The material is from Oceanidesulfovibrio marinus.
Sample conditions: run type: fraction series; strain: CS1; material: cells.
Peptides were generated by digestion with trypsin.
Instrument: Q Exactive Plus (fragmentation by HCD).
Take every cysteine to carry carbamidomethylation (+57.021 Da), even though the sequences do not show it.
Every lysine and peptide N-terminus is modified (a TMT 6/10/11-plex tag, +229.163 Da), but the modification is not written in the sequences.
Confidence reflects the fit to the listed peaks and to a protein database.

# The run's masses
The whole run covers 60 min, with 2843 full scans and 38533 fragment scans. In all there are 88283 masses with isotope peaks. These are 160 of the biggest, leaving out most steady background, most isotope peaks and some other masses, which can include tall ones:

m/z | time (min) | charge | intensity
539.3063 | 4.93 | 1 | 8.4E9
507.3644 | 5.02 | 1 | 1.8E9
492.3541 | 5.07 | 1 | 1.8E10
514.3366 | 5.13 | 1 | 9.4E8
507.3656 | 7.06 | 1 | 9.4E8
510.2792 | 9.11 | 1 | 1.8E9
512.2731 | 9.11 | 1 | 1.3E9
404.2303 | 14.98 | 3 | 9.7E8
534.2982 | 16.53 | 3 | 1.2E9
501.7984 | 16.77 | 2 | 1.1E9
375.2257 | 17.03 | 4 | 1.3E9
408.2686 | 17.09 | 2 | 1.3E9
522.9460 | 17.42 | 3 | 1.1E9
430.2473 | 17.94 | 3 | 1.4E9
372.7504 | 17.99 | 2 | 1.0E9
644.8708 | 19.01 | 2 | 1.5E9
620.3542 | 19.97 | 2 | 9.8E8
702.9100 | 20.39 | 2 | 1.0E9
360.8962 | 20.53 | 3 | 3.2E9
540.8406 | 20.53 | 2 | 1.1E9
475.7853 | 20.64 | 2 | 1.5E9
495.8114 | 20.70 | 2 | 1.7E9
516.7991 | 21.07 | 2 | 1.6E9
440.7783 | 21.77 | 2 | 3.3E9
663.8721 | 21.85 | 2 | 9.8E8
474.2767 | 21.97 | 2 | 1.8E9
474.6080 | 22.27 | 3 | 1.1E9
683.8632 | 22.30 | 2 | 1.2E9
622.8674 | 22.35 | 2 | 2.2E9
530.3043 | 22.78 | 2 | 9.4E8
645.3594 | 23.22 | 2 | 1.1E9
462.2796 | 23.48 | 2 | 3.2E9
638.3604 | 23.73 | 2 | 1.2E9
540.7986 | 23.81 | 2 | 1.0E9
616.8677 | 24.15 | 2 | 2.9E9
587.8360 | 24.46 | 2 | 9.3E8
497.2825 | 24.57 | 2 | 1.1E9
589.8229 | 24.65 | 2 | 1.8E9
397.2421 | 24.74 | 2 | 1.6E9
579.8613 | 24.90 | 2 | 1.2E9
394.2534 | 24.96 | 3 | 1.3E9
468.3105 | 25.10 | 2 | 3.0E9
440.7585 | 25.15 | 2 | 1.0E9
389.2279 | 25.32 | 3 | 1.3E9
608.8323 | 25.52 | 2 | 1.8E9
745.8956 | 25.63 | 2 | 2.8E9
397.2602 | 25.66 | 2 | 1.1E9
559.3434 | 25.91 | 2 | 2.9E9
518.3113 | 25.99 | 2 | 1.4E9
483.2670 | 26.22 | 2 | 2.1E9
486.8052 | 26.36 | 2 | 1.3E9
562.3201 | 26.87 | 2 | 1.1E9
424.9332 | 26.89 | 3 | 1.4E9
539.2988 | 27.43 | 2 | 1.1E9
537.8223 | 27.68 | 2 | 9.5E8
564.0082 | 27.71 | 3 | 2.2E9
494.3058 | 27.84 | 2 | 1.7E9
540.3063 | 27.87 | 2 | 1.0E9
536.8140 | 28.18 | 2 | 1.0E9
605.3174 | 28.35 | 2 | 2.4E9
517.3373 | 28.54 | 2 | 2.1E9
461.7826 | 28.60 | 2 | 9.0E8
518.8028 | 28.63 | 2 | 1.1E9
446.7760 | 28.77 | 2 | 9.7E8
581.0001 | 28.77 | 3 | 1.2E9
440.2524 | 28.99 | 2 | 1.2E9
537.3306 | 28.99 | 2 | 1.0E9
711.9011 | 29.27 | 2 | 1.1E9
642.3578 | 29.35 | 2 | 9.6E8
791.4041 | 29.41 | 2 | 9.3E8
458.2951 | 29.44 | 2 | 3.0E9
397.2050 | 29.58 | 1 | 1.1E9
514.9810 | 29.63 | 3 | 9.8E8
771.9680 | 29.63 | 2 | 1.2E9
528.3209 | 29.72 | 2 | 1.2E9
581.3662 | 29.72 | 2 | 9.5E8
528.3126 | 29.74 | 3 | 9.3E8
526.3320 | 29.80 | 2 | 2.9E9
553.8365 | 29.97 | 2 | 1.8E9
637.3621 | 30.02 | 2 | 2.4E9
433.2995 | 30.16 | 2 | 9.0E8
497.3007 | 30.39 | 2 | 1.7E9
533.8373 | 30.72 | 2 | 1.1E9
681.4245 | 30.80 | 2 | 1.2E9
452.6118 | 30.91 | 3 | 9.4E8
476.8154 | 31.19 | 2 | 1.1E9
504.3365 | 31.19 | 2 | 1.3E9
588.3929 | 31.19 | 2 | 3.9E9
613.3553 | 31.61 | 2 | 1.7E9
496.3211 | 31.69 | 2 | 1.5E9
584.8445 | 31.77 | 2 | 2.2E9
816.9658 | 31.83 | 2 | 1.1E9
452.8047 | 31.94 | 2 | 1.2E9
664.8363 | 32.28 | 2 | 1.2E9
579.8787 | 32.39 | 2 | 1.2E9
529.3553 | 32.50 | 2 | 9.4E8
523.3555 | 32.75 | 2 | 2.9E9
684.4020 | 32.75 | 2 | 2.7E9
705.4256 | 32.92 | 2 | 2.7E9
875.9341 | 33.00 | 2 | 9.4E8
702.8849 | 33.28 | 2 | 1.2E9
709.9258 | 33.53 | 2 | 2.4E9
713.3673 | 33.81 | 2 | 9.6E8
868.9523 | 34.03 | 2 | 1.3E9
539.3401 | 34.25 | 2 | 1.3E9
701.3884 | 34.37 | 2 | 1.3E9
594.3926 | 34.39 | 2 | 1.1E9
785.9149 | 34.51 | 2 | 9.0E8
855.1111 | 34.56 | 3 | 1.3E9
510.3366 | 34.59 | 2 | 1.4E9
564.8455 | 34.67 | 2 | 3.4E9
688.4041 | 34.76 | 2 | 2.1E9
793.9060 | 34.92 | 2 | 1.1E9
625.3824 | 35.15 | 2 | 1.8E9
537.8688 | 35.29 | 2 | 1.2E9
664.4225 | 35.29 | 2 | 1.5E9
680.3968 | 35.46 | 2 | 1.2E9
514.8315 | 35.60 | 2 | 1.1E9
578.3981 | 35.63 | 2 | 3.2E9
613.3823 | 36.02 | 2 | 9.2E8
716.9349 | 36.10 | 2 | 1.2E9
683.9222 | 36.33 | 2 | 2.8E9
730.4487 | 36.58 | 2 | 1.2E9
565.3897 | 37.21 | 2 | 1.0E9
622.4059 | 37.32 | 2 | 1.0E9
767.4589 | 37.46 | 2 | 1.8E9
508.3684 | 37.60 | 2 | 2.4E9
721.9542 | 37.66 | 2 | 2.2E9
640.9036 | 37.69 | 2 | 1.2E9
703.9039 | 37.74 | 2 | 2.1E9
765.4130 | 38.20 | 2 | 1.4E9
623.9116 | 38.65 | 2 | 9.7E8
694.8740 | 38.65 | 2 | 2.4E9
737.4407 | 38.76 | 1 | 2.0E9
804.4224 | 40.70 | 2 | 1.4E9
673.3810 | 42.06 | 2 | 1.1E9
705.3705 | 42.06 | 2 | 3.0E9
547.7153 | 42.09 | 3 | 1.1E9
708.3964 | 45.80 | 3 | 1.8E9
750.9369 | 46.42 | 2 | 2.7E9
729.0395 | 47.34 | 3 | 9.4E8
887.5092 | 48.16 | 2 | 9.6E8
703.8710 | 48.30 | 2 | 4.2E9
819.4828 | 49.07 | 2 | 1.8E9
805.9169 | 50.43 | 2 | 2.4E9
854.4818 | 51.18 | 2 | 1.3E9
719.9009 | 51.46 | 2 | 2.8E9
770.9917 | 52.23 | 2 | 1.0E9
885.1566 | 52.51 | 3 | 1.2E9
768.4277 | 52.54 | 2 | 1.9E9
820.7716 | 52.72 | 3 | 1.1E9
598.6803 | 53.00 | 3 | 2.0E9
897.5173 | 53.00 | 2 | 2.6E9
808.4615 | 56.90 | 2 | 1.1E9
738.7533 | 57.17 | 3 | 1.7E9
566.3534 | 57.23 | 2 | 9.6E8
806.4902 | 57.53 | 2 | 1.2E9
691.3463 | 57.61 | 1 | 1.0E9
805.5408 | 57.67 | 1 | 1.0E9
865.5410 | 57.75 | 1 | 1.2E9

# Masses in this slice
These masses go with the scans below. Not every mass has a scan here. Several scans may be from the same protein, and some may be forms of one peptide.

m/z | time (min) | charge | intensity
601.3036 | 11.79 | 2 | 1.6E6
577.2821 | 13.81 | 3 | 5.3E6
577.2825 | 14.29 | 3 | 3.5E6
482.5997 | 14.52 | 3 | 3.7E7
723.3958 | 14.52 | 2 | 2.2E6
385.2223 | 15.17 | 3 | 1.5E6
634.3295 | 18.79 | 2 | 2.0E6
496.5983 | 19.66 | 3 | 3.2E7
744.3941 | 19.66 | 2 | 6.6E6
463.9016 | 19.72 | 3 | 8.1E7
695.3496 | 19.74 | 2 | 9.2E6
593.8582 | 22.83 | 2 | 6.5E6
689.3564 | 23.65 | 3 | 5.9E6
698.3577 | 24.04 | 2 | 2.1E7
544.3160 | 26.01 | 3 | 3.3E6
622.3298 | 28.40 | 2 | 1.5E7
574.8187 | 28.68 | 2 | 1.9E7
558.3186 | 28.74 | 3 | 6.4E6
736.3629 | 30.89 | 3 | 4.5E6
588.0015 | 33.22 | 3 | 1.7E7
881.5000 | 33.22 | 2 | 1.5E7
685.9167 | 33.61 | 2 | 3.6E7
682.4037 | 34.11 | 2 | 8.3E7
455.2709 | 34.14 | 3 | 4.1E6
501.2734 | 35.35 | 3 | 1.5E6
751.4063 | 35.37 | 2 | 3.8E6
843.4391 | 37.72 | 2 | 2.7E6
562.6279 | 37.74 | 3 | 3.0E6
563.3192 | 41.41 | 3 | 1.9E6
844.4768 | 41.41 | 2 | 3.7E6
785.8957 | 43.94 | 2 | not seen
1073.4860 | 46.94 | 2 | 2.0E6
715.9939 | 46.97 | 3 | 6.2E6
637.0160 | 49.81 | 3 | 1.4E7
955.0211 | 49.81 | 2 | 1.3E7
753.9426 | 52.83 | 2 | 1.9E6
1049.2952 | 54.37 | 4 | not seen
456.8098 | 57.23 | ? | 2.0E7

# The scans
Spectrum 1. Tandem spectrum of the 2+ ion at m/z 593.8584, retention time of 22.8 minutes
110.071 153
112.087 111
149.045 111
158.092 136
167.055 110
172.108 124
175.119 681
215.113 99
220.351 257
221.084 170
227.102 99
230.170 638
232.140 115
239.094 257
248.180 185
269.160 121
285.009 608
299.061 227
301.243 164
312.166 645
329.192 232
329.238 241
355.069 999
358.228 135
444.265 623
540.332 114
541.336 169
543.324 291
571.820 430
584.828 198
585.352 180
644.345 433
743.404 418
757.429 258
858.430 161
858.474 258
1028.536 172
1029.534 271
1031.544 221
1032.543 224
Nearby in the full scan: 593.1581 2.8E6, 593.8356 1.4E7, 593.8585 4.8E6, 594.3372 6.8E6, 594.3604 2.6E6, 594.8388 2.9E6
Candidate: QQVVSALGR
Certainty: moderate, 65%
Not ruled out: anything else (very weak, 35%)
Protein: Outer membrane protein assembly factor BamE (bamE, A0A6P1ZDI6), if the peptide is right
Matched peaks: imm(R-NH3) 112.09, y1-NH3 158.09, y1 175.12, y2-NH3 215.11, intact tag 230.17, y2 232.14, b1 358.23, b3 585.35

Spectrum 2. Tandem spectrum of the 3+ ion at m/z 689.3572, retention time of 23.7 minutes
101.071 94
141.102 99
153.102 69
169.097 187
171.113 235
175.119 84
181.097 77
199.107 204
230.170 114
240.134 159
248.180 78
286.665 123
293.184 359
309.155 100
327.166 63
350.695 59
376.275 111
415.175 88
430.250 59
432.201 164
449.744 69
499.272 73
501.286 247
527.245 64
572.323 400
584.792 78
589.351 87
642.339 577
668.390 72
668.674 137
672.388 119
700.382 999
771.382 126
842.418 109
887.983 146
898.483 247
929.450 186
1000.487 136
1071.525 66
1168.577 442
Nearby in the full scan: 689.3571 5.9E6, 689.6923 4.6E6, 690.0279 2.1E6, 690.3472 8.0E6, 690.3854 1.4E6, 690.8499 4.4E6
Candidate: AEAAQPTPAASAEPLPCR
Certainty: very strong, 99%
Protein: Sensory/regulatory protein RpfC (DQK91_00505, A0A6P1ZLR0)
Matched peaks: imm(Q) 101.07, int. PA-CO 141.10, int. PA 169.10, int. PT-CO 171.11, y1 175.12, int. PT-H2O 181.10, int. PT 199.11, intact tag 230.17, int. PAA 240.13, int. QPT-H2O 309.16, int. QPT 327.17, y3-NH3 415.18, b2 430.25, y3 432.20, b3 501.29, int. PAASAE 527.25, b4 572.32, y11^2+ 584.79, y5 642.34, a5 672.39, b5 700.38, y6 771.38, y7 842.42, b7 898.48, y8 929.45, y9 1000.49, y10 1071.53, y11 1168.58

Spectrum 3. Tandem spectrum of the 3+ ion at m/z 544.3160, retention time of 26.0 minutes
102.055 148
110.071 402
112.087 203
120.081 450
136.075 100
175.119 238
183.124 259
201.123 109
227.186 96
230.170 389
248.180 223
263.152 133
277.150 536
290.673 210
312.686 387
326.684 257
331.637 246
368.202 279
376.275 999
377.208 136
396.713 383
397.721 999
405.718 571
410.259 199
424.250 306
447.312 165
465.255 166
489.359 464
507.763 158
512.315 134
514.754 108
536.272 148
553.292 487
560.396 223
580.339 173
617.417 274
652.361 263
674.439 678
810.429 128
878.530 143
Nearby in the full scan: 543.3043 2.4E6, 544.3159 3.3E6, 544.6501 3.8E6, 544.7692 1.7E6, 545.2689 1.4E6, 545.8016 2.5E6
Candidate: GHEVTGFGGAIK
Certainty: very strong, 99%
Protein: 4Fe-4S ferredoxin (DQK91_18085, A0A6P1ZBW3)
Matched peaks: imm(E) 102.06, imm(H) 110.07, imm(F) 120.08, int. VT 201.12, intact tag 230.17, b3^2+ 277.15, b4^2+ 326.68, b5-H2O^2+ 368.20, y1 376.28, b5^2+ 377.21, b6-H2O^2+ 396.71, b6^2+ 405.72, b2 424.25, y2 489.36, b8^2+ 507.76, b9^2+ 536.27, b3 553.29, y3 560.40, y4 617.42, b4 652.36, y5 674.44, b6 810.43, y7 878.53

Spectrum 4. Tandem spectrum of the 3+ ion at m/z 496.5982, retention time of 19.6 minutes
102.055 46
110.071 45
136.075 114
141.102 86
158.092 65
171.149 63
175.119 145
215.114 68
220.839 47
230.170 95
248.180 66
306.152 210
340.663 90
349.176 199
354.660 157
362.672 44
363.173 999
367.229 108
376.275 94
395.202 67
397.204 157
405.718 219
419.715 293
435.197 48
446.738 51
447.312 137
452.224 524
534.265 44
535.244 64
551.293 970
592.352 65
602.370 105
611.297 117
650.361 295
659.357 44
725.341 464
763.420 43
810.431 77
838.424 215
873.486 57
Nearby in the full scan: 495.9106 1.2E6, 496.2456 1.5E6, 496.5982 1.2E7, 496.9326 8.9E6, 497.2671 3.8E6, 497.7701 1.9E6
Candidate: HEDNLVVGYGR
Certainty: very strong, 99%
Protein: Outer membrane protein assembly factor BamE (bamE, A0A6P1ZDI6)
Matched peaks: imm(E) 102.06, imm(H) 110.07, imm(Y) 136.08, y1-NH3 158.09, y1 175.12, y2-NH3 215.11, intact tag 230.17, b3^2+ 306.15, b4-NH3^2+ 354.66, b4^2+ 363.17, b1 367.23, y3 395.20, b5^2+ 419.72, y4-NH3 435.20, y4 452.22, y5-NH3 534.27, y5 551.29, b3 611.30, y6 650.36, b4 725.34, a5 810.43, b5 838.42

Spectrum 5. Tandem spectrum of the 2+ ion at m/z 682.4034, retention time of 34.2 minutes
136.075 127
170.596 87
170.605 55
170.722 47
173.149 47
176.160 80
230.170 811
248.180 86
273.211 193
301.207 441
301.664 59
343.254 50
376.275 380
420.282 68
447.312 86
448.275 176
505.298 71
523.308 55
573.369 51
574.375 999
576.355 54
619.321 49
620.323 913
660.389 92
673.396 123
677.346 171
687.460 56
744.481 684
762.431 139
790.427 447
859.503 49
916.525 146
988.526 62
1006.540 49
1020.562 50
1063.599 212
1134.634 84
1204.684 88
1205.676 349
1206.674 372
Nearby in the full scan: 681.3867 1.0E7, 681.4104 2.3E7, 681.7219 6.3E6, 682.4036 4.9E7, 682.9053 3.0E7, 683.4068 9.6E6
Candidate: AFGDGLPTK
Certainty: very strong, 99%
Protein: 4Fe-4S ferredoxin (DQK91_18085, A0A6P1ZBW3)
Matched peaks: intact tag 230.17, a1 273.21, b1 301.21, y1 376.28, a2 420.28, b2 448.28, b3 505.30, y3 574.38, b4 620.32, prec-H2O^2+ 673.40, b5 677.35, y4 687.46, y5 744.48, a6 762.43, b6 790.43, y6 859.50, y7 916.53, b8 988.53, y8 1063.60

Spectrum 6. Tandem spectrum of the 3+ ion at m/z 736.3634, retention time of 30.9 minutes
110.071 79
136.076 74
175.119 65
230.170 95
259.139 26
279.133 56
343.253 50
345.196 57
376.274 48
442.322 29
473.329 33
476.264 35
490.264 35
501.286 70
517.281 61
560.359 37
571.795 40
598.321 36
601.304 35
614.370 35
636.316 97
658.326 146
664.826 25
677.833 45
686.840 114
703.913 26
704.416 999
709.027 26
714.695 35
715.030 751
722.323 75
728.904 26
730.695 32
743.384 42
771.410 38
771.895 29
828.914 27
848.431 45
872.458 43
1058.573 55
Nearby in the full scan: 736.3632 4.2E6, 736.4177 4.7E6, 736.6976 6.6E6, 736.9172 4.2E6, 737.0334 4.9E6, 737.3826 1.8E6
Candidate: DRPFAYYETLGGGM[Oxidation]GATR
Certainty: very strong, 99%
Protein: Hydantoinase B/oxoprolinase family protein (E8L03_14580, A0ABX6NHM8)
Matched peaks: imm(Y) 136.08, y1 175.12, intact tag 230.17, y2-NH3 259.14, b1 345.20, b6^2+ 490.26, b7^2+ 571.80, y7-CH4SO 601.30, b8^2+ 636.32, y8-CH4SO 658.33, b9-H2O^2+ 677.83, b9^2+ 686.84, prec-CH4SO^3+ 715.03, y8 722.32, b10^2+ 743.38, y9-CH4SO 771.41, b11^2+ 771.90, b13^2+ 828.91, y10-CH4SO 872.46

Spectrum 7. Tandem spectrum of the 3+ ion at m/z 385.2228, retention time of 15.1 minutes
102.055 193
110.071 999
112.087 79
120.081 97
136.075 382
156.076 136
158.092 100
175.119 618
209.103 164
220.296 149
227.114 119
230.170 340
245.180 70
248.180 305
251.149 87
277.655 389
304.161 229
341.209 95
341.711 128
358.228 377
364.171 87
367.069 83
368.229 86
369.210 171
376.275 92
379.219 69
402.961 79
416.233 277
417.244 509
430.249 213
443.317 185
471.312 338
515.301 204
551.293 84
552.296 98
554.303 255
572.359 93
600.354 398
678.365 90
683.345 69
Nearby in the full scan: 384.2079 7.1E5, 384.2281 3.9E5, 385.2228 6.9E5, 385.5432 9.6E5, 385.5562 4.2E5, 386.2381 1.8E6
Candidate: AGIEHLER
Certainty: very strong, 99%
Protein: Iron-containing alcohol dehydrogenase (E8L03_11985, A0ABX6NHB5)
Matched peaks: imm(E) 102.06, imm(H) 110.07, imm(R-NH3) 112.09, y1-NH3 158.09, y1 175.12, intact tag 230.17, int. HL 251.15, y4^2+ 277.66, y2 304.16, b2 358.23, b5^2+ 369.21, prec-H2O^3+ 379.22, y3 417.24, a3 443.32, b3 471.31, y4 554.30, a4 572.36, b4 600.35, y5 683.35

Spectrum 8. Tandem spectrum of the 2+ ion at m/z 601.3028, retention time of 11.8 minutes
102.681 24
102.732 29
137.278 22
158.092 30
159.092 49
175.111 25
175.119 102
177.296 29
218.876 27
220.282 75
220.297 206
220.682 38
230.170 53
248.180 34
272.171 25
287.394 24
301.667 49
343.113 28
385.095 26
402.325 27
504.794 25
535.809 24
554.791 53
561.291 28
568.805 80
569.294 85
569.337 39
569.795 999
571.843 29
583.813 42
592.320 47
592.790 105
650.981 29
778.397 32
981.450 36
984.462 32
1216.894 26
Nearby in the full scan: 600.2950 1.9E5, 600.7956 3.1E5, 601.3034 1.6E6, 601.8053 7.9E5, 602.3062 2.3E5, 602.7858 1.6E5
Candidate: unknown

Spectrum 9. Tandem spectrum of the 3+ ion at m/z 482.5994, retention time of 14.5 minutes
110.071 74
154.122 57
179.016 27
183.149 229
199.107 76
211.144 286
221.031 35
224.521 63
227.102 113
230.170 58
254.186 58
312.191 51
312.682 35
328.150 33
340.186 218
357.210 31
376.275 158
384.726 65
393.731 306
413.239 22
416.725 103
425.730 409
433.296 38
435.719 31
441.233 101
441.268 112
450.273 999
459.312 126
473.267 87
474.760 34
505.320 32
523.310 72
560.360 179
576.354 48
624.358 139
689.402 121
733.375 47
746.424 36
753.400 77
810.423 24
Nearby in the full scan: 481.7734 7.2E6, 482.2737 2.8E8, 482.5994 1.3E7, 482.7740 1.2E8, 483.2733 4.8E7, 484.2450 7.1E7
Candidate: TCLEHAEK
Certainty: strong, 90%
Protein: 4Fe-4S ferredoxin (DQK91_18085, A0A6P1ZBW3)
Matched peaks: imm(H) 110.07, intact tag 230.17, y4^2+ 357.21, y1 376.28, b5^2+ 435.72, y2 505.32, y3 576.35, b4 733.38

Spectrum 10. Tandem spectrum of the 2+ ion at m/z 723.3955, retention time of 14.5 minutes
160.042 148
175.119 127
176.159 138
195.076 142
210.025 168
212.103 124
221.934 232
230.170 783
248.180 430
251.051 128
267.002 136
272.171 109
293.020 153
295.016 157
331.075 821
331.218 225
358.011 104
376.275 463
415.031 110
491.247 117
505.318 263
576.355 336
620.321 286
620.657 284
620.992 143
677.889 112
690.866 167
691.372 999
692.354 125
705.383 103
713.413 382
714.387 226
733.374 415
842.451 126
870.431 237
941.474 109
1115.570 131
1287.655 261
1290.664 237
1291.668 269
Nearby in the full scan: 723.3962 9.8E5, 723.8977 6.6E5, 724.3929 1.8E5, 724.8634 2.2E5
Same neutral mass as scan 9, at another charge and at about the same time. Recurring here: that scan's b4, y1, y2 and y3.
Candidate: TCLEHAEK
Certainty: very strong, 99%
Protein: 4Fe-4S ferredoxin (DQK91_18085, A0A6P1ZBW3)
Matched peaks: intact tag 230.17, b1 331.22, y1 376.28, b2 491.25, y2 505.32, y3 576.36, a4 705.38, y4 713.41, prec-H2O^2+ 714.39, b4 733.37, y5 842.45, b5 870.43, b6 941.47, y7 1115.57

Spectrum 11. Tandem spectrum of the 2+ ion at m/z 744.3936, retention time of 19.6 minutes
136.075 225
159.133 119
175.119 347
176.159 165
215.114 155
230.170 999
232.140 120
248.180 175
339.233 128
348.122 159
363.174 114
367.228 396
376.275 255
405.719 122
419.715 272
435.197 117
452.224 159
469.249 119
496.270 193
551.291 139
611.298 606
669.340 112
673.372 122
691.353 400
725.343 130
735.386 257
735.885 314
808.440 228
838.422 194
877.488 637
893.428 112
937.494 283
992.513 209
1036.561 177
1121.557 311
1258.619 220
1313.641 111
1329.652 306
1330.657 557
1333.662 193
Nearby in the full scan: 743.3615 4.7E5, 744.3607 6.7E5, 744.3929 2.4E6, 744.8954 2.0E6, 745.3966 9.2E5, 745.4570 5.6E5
Same neutral mass as scan 4, in a different charge state and at about the same time. The peaks in common include that scan's b1, b3, b4, b5, b5^2+, y1, y4 and y5.
Candidate: HEDNLVVGYGR
Certainty: very strong, 99%
Protein: Outer membrane protein assembly factor BamE (bamE, A0A6P1ZDI6)
Matched peaks: imm(Y) 136.08, y1 175.12, y2-NH3 215.11, intact tag 230.17, y2 232.14, a1 339.23, b1 367.23, b5^2+ 419.72, y4-NH3 435.20, y4 452.22, b6^2+ 469.25, b2 496.27, y5 551.29, b3 611.30, b4 725.34, prec-H2O^2+ 735.39, prec-NH3^2+ 735.89, b5 838.42, y8 877.49, b6 937.49, y9 992.51, b7 1036.56, y10 1121.56

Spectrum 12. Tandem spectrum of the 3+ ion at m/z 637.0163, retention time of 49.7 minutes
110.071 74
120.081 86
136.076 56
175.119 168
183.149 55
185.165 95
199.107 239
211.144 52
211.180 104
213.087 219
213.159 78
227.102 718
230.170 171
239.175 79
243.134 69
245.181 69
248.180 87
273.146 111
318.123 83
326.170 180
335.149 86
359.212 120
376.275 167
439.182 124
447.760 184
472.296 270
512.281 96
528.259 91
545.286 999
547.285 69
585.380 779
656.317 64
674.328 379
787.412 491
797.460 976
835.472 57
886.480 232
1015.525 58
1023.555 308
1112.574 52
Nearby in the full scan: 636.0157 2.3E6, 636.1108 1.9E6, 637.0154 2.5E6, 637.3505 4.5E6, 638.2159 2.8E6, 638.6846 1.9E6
Candidate: EILPDPEVLEPICR
Certainty: very strong, 99%
Protein: Iron-containing alcohol dehydrogenase (E8L03_11985, A0ABX6NHB5)
Matched peaks: y1 175.12, int. LP-CO 183.15, int. VL-CO 185.17, int. PE-CO 199.11, int. LP 211.14, int. PD 213.09, int. VL 213.16, int. PE 227.10, intact tag 230.17, int. LE 243.13, y4^2+ 273.15, y2-NH3 318.12, int. LPD 326.17, y2 335.15, b1 359.21, int. PDPE 439.18, b2 472.30, y4-NH3 528.26, y4 545.29, b3 585.38, y5-H2O 656.32, y5 674.33, y6 787.41, b5 797.46, y7 886.48, y8 1015.53, b7 1023.56, y9 1112.57

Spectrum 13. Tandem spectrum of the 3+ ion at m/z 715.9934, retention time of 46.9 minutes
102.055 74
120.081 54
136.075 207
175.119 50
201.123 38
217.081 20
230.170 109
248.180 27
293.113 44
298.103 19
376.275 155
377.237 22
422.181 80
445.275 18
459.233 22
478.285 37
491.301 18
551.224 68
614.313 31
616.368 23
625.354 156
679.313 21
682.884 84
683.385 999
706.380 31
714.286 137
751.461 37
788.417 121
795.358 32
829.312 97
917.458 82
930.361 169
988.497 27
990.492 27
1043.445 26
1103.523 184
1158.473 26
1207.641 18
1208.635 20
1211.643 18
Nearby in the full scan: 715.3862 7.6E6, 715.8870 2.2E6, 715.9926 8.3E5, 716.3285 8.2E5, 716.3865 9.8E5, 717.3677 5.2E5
Candidate: FTFYEADITDYESCR
Certainty: very strong, 99%
Protein: SDR family oxidoreductase (E8L03_01530, A0ABX6NAR6)
Matched peaks: imm(E) 102.06, imm(F) 120.08, imm(Y) 136.08, y1 175.12, int. TD 217.08, intact tag 230.17, int. YE 293.11, b1 377.24, y3 422.18, b2 478.29, y4 551.22, b3 625.35, y5 714.29, b4 788.42, y6 829.31, b5 917.46, y7 930.36, b6 988.50, y8 1043.45, b7 1103.52, y9 1158.47

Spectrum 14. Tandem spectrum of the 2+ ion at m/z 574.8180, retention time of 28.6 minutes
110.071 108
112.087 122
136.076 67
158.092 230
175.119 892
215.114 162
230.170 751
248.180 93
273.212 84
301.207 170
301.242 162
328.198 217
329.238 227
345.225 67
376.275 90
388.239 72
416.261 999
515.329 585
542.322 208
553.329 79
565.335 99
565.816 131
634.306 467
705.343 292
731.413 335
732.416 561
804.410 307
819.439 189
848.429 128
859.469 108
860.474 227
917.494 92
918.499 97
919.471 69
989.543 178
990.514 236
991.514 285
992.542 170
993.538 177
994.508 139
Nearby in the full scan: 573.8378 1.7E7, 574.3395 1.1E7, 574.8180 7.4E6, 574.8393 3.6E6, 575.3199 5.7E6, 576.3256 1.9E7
Candidate: ASMDAVLGR
Certainty: very strong, 99%
Protein: DNA-binding transcriptional regulator NtrC (E8L03_12085, A0ABX6NGC6)
Matched peaks: imm(R-NH3) 112.09, y1-NH3 158.09, y1 175.12, y2-NH3 215.11, intact tag 230.17, a1 273.21, b1 301.21, y3-NH3 328.20, y3 345.23, b2 388.24, y5 515.33, prec-H2O^2+ 565.82, b4 634.31, b5 705.34, b6 804.41, y8 848.43, b7 917.49, b7 isotope 918.50

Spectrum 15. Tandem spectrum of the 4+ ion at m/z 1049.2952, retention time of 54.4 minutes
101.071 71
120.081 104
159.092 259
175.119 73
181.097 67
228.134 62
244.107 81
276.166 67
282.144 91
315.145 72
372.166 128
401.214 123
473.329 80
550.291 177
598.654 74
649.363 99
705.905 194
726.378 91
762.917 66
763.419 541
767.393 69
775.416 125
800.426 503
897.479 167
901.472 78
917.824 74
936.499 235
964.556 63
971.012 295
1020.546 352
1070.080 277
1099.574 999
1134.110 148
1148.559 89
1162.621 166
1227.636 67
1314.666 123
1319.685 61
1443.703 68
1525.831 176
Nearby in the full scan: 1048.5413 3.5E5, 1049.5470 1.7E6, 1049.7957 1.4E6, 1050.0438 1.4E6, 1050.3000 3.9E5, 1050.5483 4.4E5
Candidate: FDKDGYLIDPNGFVVQGWQLESQPTTPAQEVTR
Certainty: very strong, 99%
Protein: Flagellar hook protein FlgE (DQK91_02065, A0A6P1ZQF5)
Matched peaks: imm(Q) 101.07, imm(F) 120.08, imm(W) 159.09, y1 175.12, int. VQ 228.13, int. GW 244.11, y2 276.17, int. WQ 315.15, int. QGW 372.17, y10^2+ 550.29, b7^2+ 649.36, b8^2+ 705.91, b9^2+ 763.42, y7 800.43, b12^2+ 897.48, y8 901.47, b4 964.56, b13^2+ 971.01, b14^2+ 1020.55, b15^2+ 1070.08, y10 1099.57, b16^2+ 1134.11, b17^2+ 1162.62, y11 1227.64, y12 1314.67, b19^2+ 1319.69, y13 1443.70, b9 1525.83

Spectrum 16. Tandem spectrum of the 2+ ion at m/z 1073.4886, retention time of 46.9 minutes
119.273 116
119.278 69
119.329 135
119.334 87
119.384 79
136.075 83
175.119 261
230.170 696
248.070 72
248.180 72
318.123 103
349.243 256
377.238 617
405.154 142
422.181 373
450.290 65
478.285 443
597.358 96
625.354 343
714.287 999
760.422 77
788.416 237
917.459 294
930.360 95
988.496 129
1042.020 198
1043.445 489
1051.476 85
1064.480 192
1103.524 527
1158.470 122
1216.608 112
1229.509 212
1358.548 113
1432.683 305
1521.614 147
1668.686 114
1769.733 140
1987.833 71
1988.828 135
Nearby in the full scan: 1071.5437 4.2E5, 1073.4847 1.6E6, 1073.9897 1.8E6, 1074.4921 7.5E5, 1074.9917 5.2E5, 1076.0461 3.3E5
Same neutral mass as scan 13, at another charge and at about the same time. Recurring here: scan 13's b6, b7, y1, y3, y5, y7, y8 and y9.
Candidate: FTFYEADITDYESCR
Certainty: very strong, 99%
Protein: SDR family oxidoreductase (E8L03_01530, A0ABX6NAR6)
Matched peaks: imm(Y) 136.08, y1 175.12, intact tag 230.17, int. SC 248.07, y2-NH3 318.12, a1 349.24, b1 377.24, y3-NH3 405.15, y3 422.18, a2 450.29, b2 478.29, a3 597.36, b3 625.35, y5 714.29, a4 760.42, b4 788.42, b5 917.46, y7 930.36, b6 988.50, y8 1043.45, prec-H2O^2+ 1064.48, b7 1103.52, y9 1158.47, b8 1216.61, y10 1229.51, y11 1358.55, b10 1432.68, y12 1521.61, y13 1668.69, y14 1769.73

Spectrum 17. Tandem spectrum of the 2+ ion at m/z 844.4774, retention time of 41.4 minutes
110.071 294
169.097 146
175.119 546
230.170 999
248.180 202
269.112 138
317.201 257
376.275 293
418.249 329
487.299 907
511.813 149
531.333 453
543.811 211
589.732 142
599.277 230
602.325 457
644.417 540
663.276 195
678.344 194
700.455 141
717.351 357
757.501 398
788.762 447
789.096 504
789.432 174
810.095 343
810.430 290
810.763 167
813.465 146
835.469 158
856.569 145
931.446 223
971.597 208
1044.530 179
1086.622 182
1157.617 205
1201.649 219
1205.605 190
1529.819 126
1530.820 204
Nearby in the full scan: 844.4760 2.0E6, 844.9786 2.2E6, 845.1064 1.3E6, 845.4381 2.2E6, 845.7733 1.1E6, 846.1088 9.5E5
Candidate: STILIVDDDAQLR
Certainty: very strong, 99%
Protein: DNA-binding transcriptional regulator NtrC (E8L03_12085, A0ABX6NGC6)
Matched peaks: y1 175.12, intact tag 230.17, b1 317.20, b2 418.25, y4 487.30, b3 531.33, y5 602.33, b4 644.42, y6 717.35, b5 757.50, prec-H2O^2+ 835.47, b6 856.57, y8 931.45, b7 971.60, y9 1044.53, b8 1086.62, y10 1157.62, b9 1201.65

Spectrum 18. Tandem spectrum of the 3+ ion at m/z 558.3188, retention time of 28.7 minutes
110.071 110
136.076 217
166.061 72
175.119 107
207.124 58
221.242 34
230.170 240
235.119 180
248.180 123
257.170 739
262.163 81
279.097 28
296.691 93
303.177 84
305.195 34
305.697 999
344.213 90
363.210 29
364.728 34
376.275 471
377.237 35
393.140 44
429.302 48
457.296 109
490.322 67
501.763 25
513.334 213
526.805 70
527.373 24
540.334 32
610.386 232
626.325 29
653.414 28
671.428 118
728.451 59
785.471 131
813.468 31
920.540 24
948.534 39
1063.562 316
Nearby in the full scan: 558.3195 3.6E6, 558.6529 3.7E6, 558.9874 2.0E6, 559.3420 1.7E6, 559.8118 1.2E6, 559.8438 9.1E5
Candidate: NITIGGYDPHK
Certainty: very strong, 99%
Protein: Hydantoinase B/oxoprolinase family protein (E8L03_14580, A0ABX6NHM8)
Matched peaks: imm(H) 110.07, imm(Y) 136.08, int. PH-CO 207.12, intact tag 230.17, int. PH 235.12, y2^2+ 257.17, int. YD 279.10, y3^2+ 305.70, b1 344.21, y4^2+ 363.21, y1 376.28, int. GGYD 393.14, a2 429.30, b2 457.30, y7^2+ 501.76, y2 513.33, b3-H2O 540.33, y3 610.39, b4-H2O 653.41, b4 671.43, b5 728.45, b6 785.47, a7 920.54, b7 948.53, b8 1063.56

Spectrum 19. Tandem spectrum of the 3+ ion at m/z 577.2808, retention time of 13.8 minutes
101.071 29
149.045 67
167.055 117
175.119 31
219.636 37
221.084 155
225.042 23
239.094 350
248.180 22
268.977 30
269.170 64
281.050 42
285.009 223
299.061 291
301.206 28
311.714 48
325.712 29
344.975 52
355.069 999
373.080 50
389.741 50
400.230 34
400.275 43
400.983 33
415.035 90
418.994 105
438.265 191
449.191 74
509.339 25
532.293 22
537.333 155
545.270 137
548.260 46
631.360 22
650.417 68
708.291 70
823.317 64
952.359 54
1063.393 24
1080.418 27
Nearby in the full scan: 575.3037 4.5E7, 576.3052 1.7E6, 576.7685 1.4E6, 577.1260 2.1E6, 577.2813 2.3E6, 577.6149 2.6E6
Candidate: AHVIQEN[Deamidated]CVGCGR
Certainty: very strong, 99%
Protein: 4Fe-4S ferredoxin (DQK91_18085, A0A6P1ZBW3)
Matched peaks: imm(Q) 101.07, y1 175.12, b2^2+ 219.64, b3^2+ 269.17, b1 301.21, b4^2+ 325.71, b5^2+ 389.74, b2 438.27, y4 449.19, a3 509.34, b3 537.33, y5 548.26, b4 650.42, y6 708.29, y7 823.32, y8 952.36, y9-NH3 1063.39, y9 1080.42

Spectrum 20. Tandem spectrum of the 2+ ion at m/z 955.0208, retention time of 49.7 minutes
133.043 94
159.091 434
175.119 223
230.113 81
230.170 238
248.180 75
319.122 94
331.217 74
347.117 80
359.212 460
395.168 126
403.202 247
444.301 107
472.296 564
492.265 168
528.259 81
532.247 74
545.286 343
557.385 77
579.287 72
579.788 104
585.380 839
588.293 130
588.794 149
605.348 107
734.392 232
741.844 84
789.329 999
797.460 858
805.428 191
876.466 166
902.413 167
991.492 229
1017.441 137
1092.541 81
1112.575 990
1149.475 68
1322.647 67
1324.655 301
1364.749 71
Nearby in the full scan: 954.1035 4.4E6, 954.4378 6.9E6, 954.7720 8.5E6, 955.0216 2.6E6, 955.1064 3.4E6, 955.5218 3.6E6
Same neutral mass as scan 12, at another charge and at about the same time. Shared peaks include scan 12's b1, b2, b3, b5, y1, y4 and y9.
Candidate: EILPDPEVLEPICR
Certainty: strong, 90%
Protein: Iron-containing alcohol dehydrogenase (E8L03_11985, A0ABX6NHB5)
Matched peaks: imm(C(cam)) 133.04, y1 175.12, intact tag 230.17, a1 331.22, b1 359.21, a2 444.30, b2 472.30, y4-NH3 528.26, y4 545.29, a3 557.39, b3 585.38, b5 797.46, y9 1112.58, y11 1324.66, b10 1364.75

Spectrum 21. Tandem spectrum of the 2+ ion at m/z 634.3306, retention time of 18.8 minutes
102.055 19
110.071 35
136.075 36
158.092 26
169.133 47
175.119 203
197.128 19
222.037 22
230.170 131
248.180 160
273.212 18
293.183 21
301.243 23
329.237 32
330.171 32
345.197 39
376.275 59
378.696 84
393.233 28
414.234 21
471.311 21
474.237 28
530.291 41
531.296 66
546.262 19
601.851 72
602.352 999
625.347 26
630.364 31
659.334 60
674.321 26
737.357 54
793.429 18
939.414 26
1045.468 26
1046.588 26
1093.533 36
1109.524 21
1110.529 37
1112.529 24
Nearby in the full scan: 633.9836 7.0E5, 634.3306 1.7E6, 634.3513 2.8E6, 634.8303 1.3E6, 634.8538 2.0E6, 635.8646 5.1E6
Candidate: VSDVYNADR
Certainty: very strong, 99%
Protein: FtsX-like permease family protein (DQK91_17685, A0A6P1ZGK5)
Matched peaks: imm(Y) 136.08, y1-NH3 158.09, y1 175.12, intact tag 230.17, a1 301.24, b1 329.24, b3 531.30, b4 630.36, y6 737.36, b5 793.43, y8 939.41, b8 1093.53

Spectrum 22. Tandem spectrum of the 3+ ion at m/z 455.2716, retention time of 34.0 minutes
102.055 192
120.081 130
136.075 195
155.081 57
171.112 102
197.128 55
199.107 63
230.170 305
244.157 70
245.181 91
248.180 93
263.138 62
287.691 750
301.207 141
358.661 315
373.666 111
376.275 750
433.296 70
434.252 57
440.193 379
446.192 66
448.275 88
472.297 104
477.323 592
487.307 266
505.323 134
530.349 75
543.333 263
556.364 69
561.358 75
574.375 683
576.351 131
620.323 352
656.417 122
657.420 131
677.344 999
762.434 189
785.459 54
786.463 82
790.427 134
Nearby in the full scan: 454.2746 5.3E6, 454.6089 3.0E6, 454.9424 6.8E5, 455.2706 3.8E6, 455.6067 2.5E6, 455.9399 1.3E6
The same neutral mass as scan 5, at another charge and at about the same time. The peaks in common include that scan's b1, b2, b4, b5, b6, y1 and y3.
Candidate: AFGDGLPTK
Certainty: very strong, 99%
Protein: 4Fe-4S ferredoxin (DQK91_18085, A0A6P1ZBW3)
Matched peaks: imm(F) 120.08, int. GL 171.11, int. PT 199.11, intact tag 230.17, y3^2+ 287.69, b1 301.21, y1 376.28, b2 448.28, y2 477.32, y3-H2O 556.36, y3 574.38, b4 620.32, b5 677.34, a6 762.43, b6 790.43
Another precursor seems to contribute: IEALEAEK (3+), giving b2 472.30, b3 543.33, y3 576.35, b4 656.42, b5 785.46

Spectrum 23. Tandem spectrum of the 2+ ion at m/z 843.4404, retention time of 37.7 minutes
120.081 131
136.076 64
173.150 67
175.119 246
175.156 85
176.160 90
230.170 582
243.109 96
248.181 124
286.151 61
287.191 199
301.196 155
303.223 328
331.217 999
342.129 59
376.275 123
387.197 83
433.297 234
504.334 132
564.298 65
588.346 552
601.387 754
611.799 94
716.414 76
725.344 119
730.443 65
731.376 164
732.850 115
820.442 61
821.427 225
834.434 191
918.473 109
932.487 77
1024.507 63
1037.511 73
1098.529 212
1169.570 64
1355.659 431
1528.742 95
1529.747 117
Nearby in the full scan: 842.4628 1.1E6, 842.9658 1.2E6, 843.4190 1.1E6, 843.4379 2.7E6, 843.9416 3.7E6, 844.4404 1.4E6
Candidate: TPSFSAYDALTQR
Certainty: very strong, 99%
Protein: SDR family oxidoreductase (E8L03_01530, A0ABX6NAR6)
Matched peaks: imm(F) 120.08, imm(Y) 136.08, y1 175.12, intact tag 230.17, y2-NH3 286.15, a1 303.22, b1 331.22, y3-NH3 387.20, y5 588.35, b6 820.44, prec-H2O^2+ 834.43, y9 1024.51, b8 1098.53, b9 1169.57, y12 1355.66

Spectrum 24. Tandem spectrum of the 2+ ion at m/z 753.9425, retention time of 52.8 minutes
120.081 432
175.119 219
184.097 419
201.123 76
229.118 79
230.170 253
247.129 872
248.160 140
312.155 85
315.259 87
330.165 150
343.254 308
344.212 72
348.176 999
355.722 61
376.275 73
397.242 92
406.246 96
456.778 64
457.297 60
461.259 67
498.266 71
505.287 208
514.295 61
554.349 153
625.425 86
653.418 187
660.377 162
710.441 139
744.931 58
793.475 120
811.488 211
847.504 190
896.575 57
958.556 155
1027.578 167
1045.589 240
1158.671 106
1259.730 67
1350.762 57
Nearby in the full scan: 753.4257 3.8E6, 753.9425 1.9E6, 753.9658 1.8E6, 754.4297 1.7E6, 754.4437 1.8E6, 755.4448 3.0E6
Candidate: TTLN[Deamidated]ELFALVR
Certainty: very weak, 30%
Not ruled out: anything else (moderate, 70%)
Protein: SDR family oxidoreductase (E8L03_01530, A0ABX6NAR6), if the peptide is right
Matched peaks: imm(F) 120.08, y1 175.12, intact tag 230.17, b4 660.38, prec-H2O^2+ 744.93, y7 847.50, y10-H2O 1158.67

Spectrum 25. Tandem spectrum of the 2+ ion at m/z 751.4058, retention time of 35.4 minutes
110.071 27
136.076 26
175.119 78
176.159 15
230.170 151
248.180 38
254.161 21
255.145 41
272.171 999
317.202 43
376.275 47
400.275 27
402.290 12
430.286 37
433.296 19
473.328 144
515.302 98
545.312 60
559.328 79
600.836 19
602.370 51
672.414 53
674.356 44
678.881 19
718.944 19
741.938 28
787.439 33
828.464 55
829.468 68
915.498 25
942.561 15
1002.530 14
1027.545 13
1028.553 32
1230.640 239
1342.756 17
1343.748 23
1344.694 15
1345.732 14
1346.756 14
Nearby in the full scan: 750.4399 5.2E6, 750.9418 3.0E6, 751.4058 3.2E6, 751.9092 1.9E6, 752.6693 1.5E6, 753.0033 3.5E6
Candidate: SLDEIQSLDPR
Certainty: very strong, 99%
Protein: Sensory/regulatory protein RpfC (DQK91_00505, A0A6P1ZLR0)
Matched peaks: y1 175.12, intact tag 230.17, y2-H2O 254.16, y2-NH3 255.15, y2 272.17, b1 317.20, a2 402.29, b2 430.29, b3 545.31, b4 674.36, b5 787.44, y7 828.46, b6 915.50, b7 1002.53, b9 1230.64
Another precursor seems to contribute: SIELPEEPK (2+), giving y1 376.28, y2 473.33, b3 559.33, y3 602.37, b4 672.41, b7 1027.55

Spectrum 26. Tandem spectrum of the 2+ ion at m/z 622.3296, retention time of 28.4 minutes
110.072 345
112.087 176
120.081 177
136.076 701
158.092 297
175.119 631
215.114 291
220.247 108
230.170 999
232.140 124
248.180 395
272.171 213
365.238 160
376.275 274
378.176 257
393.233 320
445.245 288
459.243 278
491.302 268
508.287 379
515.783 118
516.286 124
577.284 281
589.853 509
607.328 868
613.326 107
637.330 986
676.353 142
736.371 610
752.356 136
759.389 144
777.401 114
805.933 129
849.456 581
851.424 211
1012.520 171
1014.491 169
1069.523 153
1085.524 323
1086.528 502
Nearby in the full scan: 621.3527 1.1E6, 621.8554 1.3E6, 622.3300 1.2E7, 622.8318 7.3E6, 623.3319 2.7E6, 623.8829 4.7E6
Candidate: YVDELYGR
Certainty: very strong, 99%
Protein: SDR family oxidoreductase (E8L03_01530, A0ABX6NAR6)
Matched peaks: imm(R-NH3) 112.09, imm(Y) 136.08, y1-NH3 158.09, y1 175.12, y2-NH3 215.11, intact tag 230.17, y2 232.14, a1 365.24, y3-NH3 378.18, b1 393.23, y4 508.29, b3 607.33, prec-H2O^2+ 613.33, y5 637.33, b4 736.37, y6 752.36, b5 849.46, y7 851.42, b6 1012.52

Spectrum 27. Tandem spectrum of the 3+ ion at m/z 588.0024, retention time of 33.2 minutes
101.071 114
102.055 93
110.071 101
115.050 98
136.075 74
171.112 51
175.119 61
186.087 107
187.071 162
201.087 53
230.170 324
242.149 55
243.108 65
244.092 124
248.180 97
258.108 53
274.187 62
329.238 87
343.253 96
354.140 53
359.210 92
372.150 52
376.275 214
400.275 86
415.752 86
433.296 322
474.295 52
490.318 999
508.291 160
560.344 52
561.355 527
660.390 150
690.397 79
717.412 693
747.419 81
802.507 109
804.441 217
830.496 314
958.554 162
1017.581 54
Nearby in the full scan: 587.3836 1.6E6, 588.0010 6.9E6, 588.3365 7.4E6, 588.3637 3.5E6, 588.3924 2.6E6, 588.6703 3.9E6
Candidate: IGPYGLQGGEAGGK
Certainty: very strong, 99%
Protein: Hydantoinase B/oxoprolinase family protein (E8L03_14580, A0ABX6NHM8)
Matched peaks: imm(Q) 101.07, imm(E) 102.06, int. GG 115.05, imm(Y) 136.08, int. GL 171.11, int. QG 186.09, int. GE 187.07, int. EA 201.09, intact tag 230.17, int. LQ 242.15, int. QGG 243.11, int. GGE 244.09, int. GEA 258.11, b1 343.25, int. QGGE 372.15, y1 376.28, b2 400.28, y2 433.30, y3 490.32, y4 561.36, b4 660.39, y5 690.40, b5 717.41, y6 747.42, a6 802.51, y7 804.44, b6 830.50, b7 958.55

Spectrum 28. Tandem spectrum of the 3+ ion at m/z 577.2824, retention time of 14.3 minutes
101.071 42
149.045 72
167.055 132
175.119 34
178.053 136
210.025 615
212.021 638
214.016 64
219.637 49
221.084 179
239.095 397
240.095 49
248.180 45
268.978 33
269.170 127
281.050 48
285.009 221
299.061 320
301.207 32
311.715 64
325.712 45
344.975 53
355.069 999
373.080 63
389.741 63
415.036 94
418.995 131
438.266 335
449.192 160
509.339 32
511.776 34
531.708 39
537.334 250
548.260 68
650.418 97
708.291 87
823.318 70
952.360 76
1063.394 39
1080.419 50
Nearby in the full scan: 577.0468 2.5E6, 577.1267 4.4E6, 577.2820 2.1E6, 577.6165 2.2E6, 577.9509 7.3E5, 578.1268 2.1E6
The same precursor as scan 19. Recurring here: scan 19's b5^2+, y1, y4, y5, y6, y7, y8 and y9.
Candidate: AHVIQEN[Deamidated]CVGCGR
Certainty: very strong, 99%
Protein: 4Fe-4S ferredoxin (DQK91_18085, A0A6P1ZBW3)
Matched peaks: imm(Q) 101.07, y1 175.12, b2^2+ 219.64, b3^2+ 269.17, b1 301.21, b4^2+ 325.71, b5^2+ 389.74, b2 438.27, y4 449.19, a3 509.34, b7^2+ 511.78, y9-H2O^2+ 531.71, b3 537.33, y5 548.26, b4 650.42, y6 708.29, y7 823.32, y8 952.36, y9-NH3 1063.39, y9 1080.42

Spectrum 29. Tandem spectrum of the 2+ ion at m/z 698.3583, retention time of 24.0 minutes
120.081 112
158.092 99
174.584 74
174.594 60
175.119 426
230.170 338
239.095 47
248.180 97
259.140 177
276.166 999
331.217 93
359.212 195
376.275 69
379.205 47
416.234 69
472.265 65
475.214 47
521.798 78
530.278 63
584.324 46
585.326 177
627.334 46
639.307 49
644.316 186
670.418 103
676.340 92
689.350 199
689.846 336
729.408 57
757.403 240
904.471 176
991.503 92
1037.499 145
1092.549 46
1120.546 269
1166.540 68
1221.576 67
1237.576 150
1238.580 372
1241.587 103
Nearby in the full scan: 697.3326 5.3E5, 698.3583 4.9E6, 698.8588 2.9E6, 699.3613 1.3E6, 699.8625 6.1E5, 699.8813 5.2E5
Candidate: EGNNLFSETR
Certainty: very strong, 99%
Protein: Flagellar hook protein FlgE (DQK91_02065, A0A6P1ZQF5)
Matched peaks: imm(F) 120.08, y1-NH3 158.09, y1 175.12, intact tag 230.17, y2-NH3 259.14, y2 276.17, a1 331.22, b1 359.21, b2 416.23, y4-NH3 475.21, b3 530.28, y5 639.31, b4 644.32, prec-H2O^2+ 689.35, prec-NH3^2+ 689.85, a5 729.41, b5 757.40, b6 904.47, b7 991.50, y9 1037.50, a8 1092.55, b8 1120.55

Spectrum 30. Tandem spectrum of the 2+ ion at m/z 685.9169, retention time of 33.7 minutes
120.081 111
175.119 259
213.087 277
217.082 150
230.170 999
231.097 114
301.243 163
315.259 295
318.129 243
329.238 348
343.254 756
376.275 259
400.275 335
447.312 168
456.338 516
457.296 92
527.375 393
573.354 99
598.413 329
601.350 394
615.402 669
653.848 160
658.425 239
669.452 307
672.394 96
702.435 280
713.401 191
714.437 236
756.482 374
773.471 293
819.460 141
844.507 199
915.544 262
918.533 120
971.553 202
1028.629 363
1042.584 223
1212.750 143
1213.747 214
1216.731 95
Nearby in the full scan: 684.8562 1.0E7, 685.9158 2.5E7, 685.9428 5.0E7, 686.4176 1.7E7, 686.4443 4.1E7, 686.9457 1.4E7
Candidate: VAPTDATVLVR
Certainty: weak, 60%
Not ruled out: anything else (weak, 40%)
Protein: DNA-binding transcriptional regulator NtrC (E8L03_12085, A0ABX6NGC6), if the peptide is right
Matched peaks: y1 175.12, intact tag 230.17, a1 301.24, b1 329.24, b2 400.28, y6 658.43, b5 713.40, y9 971.55, y10 1042.58
Another precursor seems to contribute: ILAAASPAAK (2+), giving y1 376.28, y2 447.31, b2 456.34, b3 527.38, b4 598.41, y4 615.40, b5 669.45, y5 702.44, b6 756.48, y6 773.47, y7 844.51, y8 915.54, y9 1028.63

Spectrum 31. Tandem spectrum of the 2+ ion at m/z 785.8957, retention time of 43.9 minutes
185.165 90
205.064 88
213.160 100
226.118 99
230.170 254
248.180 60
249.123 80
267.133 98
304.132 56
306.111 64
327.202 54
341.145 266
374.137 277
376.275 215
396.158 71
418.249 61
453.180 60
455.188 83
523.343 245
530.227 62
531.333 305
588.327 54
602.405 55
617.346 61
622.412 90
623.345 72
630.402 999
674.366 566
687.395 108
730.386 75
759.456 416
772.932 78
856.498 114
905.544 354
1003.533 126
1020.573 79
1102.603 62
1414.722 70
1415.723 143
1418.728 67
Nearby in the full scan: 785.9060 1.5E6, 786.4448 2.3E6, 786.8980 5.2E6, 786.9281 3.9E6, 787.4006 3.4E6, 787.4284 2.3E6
Candidate: unassigned

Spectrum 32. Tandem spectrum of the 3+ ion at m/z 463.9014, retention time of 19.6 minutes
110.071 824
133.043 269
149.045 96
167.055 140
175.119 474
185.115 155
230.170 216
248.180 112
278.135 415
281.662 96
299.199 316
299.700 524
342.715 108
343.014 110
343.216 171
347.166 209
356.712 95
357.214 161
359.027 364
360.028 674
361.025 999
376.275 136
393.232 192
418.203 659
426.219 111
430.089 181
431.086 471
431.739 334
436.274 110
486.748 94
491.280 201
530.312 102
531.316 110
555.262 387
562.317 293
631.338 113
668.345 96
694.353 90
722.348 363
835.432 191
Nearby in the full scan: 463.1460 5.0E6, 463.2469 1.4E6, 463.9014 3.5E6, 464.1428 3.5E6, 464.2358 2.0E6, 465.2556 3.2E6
Candidate: FNACLHAGDR
Certainty: very strong, 99%
Protein: Hydantoinase B/oxoprolinase family protein (E8L03_14580, A0ABX6NHM8)
Matched peaks: imm(H) 110.07, imm(C(cam)) 133.04, y1 175.12, intact tag 230.17, y5^2+ 278.14, y3 347.17, y4 418.20, b6^2+ 486.75, b2 491.28, y5 555.26, b3 562.32, y6 668.35, a4 694.35, b4 722.35, b5 835.43

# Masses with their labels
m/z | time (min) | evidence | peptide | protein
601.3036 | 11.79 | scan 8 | unlabelled | -
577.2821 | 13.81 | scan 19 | AHVIQEN[Deamidated]CVGCGR | 4Fe-4S ferredoxin (A0A6P1ZBW3)
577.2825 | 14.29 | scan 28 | AHVIQEN[Deamidated]CVGCGR | 4Fe-4S ferredoxin (A0A6P1ZBW3)
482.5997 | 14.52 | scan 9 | TCLEHAEK | 4Fe-4S ferredoxin (A0A6P1ZBW3)
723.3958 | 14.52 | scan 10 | TCLEHAEK | 4Fe-4S ferredoxin (A0A6P1ZBW3)
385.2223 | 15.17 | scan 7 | AGIEHLER | Iron-containing alcohol dehydrogenase (A0ABX6NHB5)
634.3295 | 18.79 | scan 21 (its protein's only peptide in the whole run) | VSDVYNADR | FtsX-like permease family protein (A0A6P1ZGK5) (rests on one peptide)
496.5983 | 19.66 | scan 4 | HEDNLVVGYGR | bamE
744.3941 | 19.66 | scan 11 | HEDNLVVGYGR | bamE
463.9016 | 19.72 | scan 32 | FNACLHAGDR | Hydantoinase B/oxoprolinase family protein (A0ABX6NHM8)
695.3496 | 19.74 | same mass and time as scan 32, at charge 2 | FNACLHAGDR | Hydantoinase B/oxoprolinase family protein (A0ABX6NHM8)
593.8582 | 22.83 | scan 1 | QQVVSALGR (uncertain) | bamE, if the peptide is right
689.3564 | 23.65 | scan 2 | AEAAQPTPAASAEPLPCR | Sensory/regulatory protein RpfC (A0A6P1ZLR0)
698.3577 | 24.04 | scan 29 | EGNNLFSETR | Flagellar hook protein FlgE (A0A6P1ZQF5)
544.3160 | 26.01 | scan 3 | GHEVTGFGGAIK | 4Fe-4S ferredoxin (A0A6P1ZBW3)
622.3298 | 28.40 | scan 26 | YVDELYGR | SDR family oxidoreductase (A0ABX6NAR6)
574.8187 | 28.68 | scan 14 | ASMDAVLGR | DNA-binding transcriptional regulator NtrC (A0ABX6NGC6)
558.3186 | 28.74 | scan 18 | NITIGGYDPHK | Hydantoinase B/oxoprolinase family protein (A0ABX6NHM8)
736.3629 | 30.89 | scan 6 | DRPFAYYETLGGGM[Oxidation]GATR | Hydantoinase B/oxoprolinase family protein (A0ABX6NHM8)
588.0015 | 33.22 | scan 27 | IGPYGLQGGEAGGK | Hydantoinase B/oxoprolinase family protein (A0ABX6NHM8)
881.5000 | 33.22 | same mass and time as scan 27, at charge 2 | IGPYGLQGGEAGGK | Hydantoinase B/oxoprolinase family protein (A0ABX6NHM8)
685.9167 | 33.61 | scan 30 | VAPTDATVLVR (uncertain) | DNA-binding transcriptional regulator NtrC (A0ABX6NGC6), if the peptide is right
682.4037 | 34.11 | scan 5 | AFGDGLPTK | 4Fe-4S ferredoxin (A0A6P1ZBW3)
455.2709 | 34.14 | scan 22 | AFGDGLPTK | 4Fe-4S ferredoxin (A0A6P1ZBW3)
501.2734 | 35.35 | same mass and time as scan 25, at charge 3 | SLDEIQSLDPR | Sensory/regulatory protein RpfC (A0A6P1ZLR0)
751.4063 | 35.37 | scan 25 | SLDEIQSLDPR | Sensory/regulatory protein RpfC (A0A6P1ZLR0)
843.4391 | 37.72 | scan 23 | TPSFSAYDALTQR | SDR family oxidoreductase (A0ABX6NAR6)
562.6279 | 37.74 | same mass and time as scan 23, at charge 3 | TPSFSAYDALTQR | SDR family oxidoreductase (A0ABX6NAR6)
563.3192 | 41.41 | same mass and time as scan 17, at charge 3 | STILIVDDDAQLR | DNA-binding transcriptional regulator NtrC (A0ABX6NGC6)
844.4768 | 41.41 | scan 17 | STILIVDDDAQLR | DNA-binding transcriptional regulator NtrC (A0ABX6NGC6)
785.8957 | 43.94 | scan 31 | unlabelled | -
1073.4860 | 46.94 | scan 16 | FTFYEADITDYESCR | SDR family oxidoreductase (A0ABX6NAR6)
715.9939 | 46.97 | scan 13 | FTFYEADITDYESCR | SDR family oxidoreductase (A0ABX6NAR6)
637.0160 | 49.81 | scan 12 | EILPDPEVLEPICR | Iron-containing alcohol dehydrogenase (A0ABX6NHB5)
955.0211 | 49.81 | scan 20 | EILPDPEVLEPICR | Iron-containing alcohol dehydrogenase (A0ABX6NHB5)
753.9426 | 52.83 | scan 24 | TTLN[Deamidated]ELFALVR (only a guess) | SDR family oxidoreductase (A0ABX6NAR6), if the peptide is right
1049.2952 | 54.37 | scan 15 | FDKDGYLIDPNGFVVQGWQLESQPTTPAQEVTR | Flagellar hook protein FlgE (A0A6P1ZQF5)
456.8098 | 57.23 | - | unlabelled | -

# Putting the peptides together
- Scans 2 and 25: 2 peptides of Sensory/regulatory protein RpfC (DQK91_00505, A0A6P1ZLR0). These scans cover residues 120-130 and 580-597 of its 726 residues.
- Scans 3, 5, 9, 10, 19, 22 and 28: 4 peptides of 4Fe-4S ferredoxin (DQK91_18085, A0A6P1ZBW3). These scans cover residues 15-23, 159-170, 222-234 and 356-363 of its 377 residues.
- Scans 6, 18, 27 and 32: 4 peptides of Hydantoinase B/oxoprolinase family protein (E8L03_14580, A0ABX6NHM8). These scans cover residues 367-395, 468-481 and 503-512 of its 526 residues.
- Scans 7, 12 and 20: 2 peptides of Iron-containing alcohol dehydrogenase (E8L03_11985, A0ABX6NHB5). These scans cover residues 322-329 and 342-355 of its 383 residues.
- Scans 13, 16, 23 and 26: 3 peptides of SDR family oxidoreductase (E8L03_01530, A0ABX6NAR6). These scans cover residues 6-18, 79-93 and 178-185 of its 353 residues. Scan 24 may belong here too.
- Scans 14 and 17: 2 peptides of DNA-binding transcriptional regulator NtrC (E8L03_12085, A0ABX6NGC6). These scans cover residues 2-14 and 136-144 of its 477 residues. Scan 30 may belong here too.
- Scans 15 and 29: 2 peptides of Flagellar hook protein FlgE (DQK91_02065, A0A6P1ZQF5). These scans cover residues 116-148 and 490-499 of its 565 residues.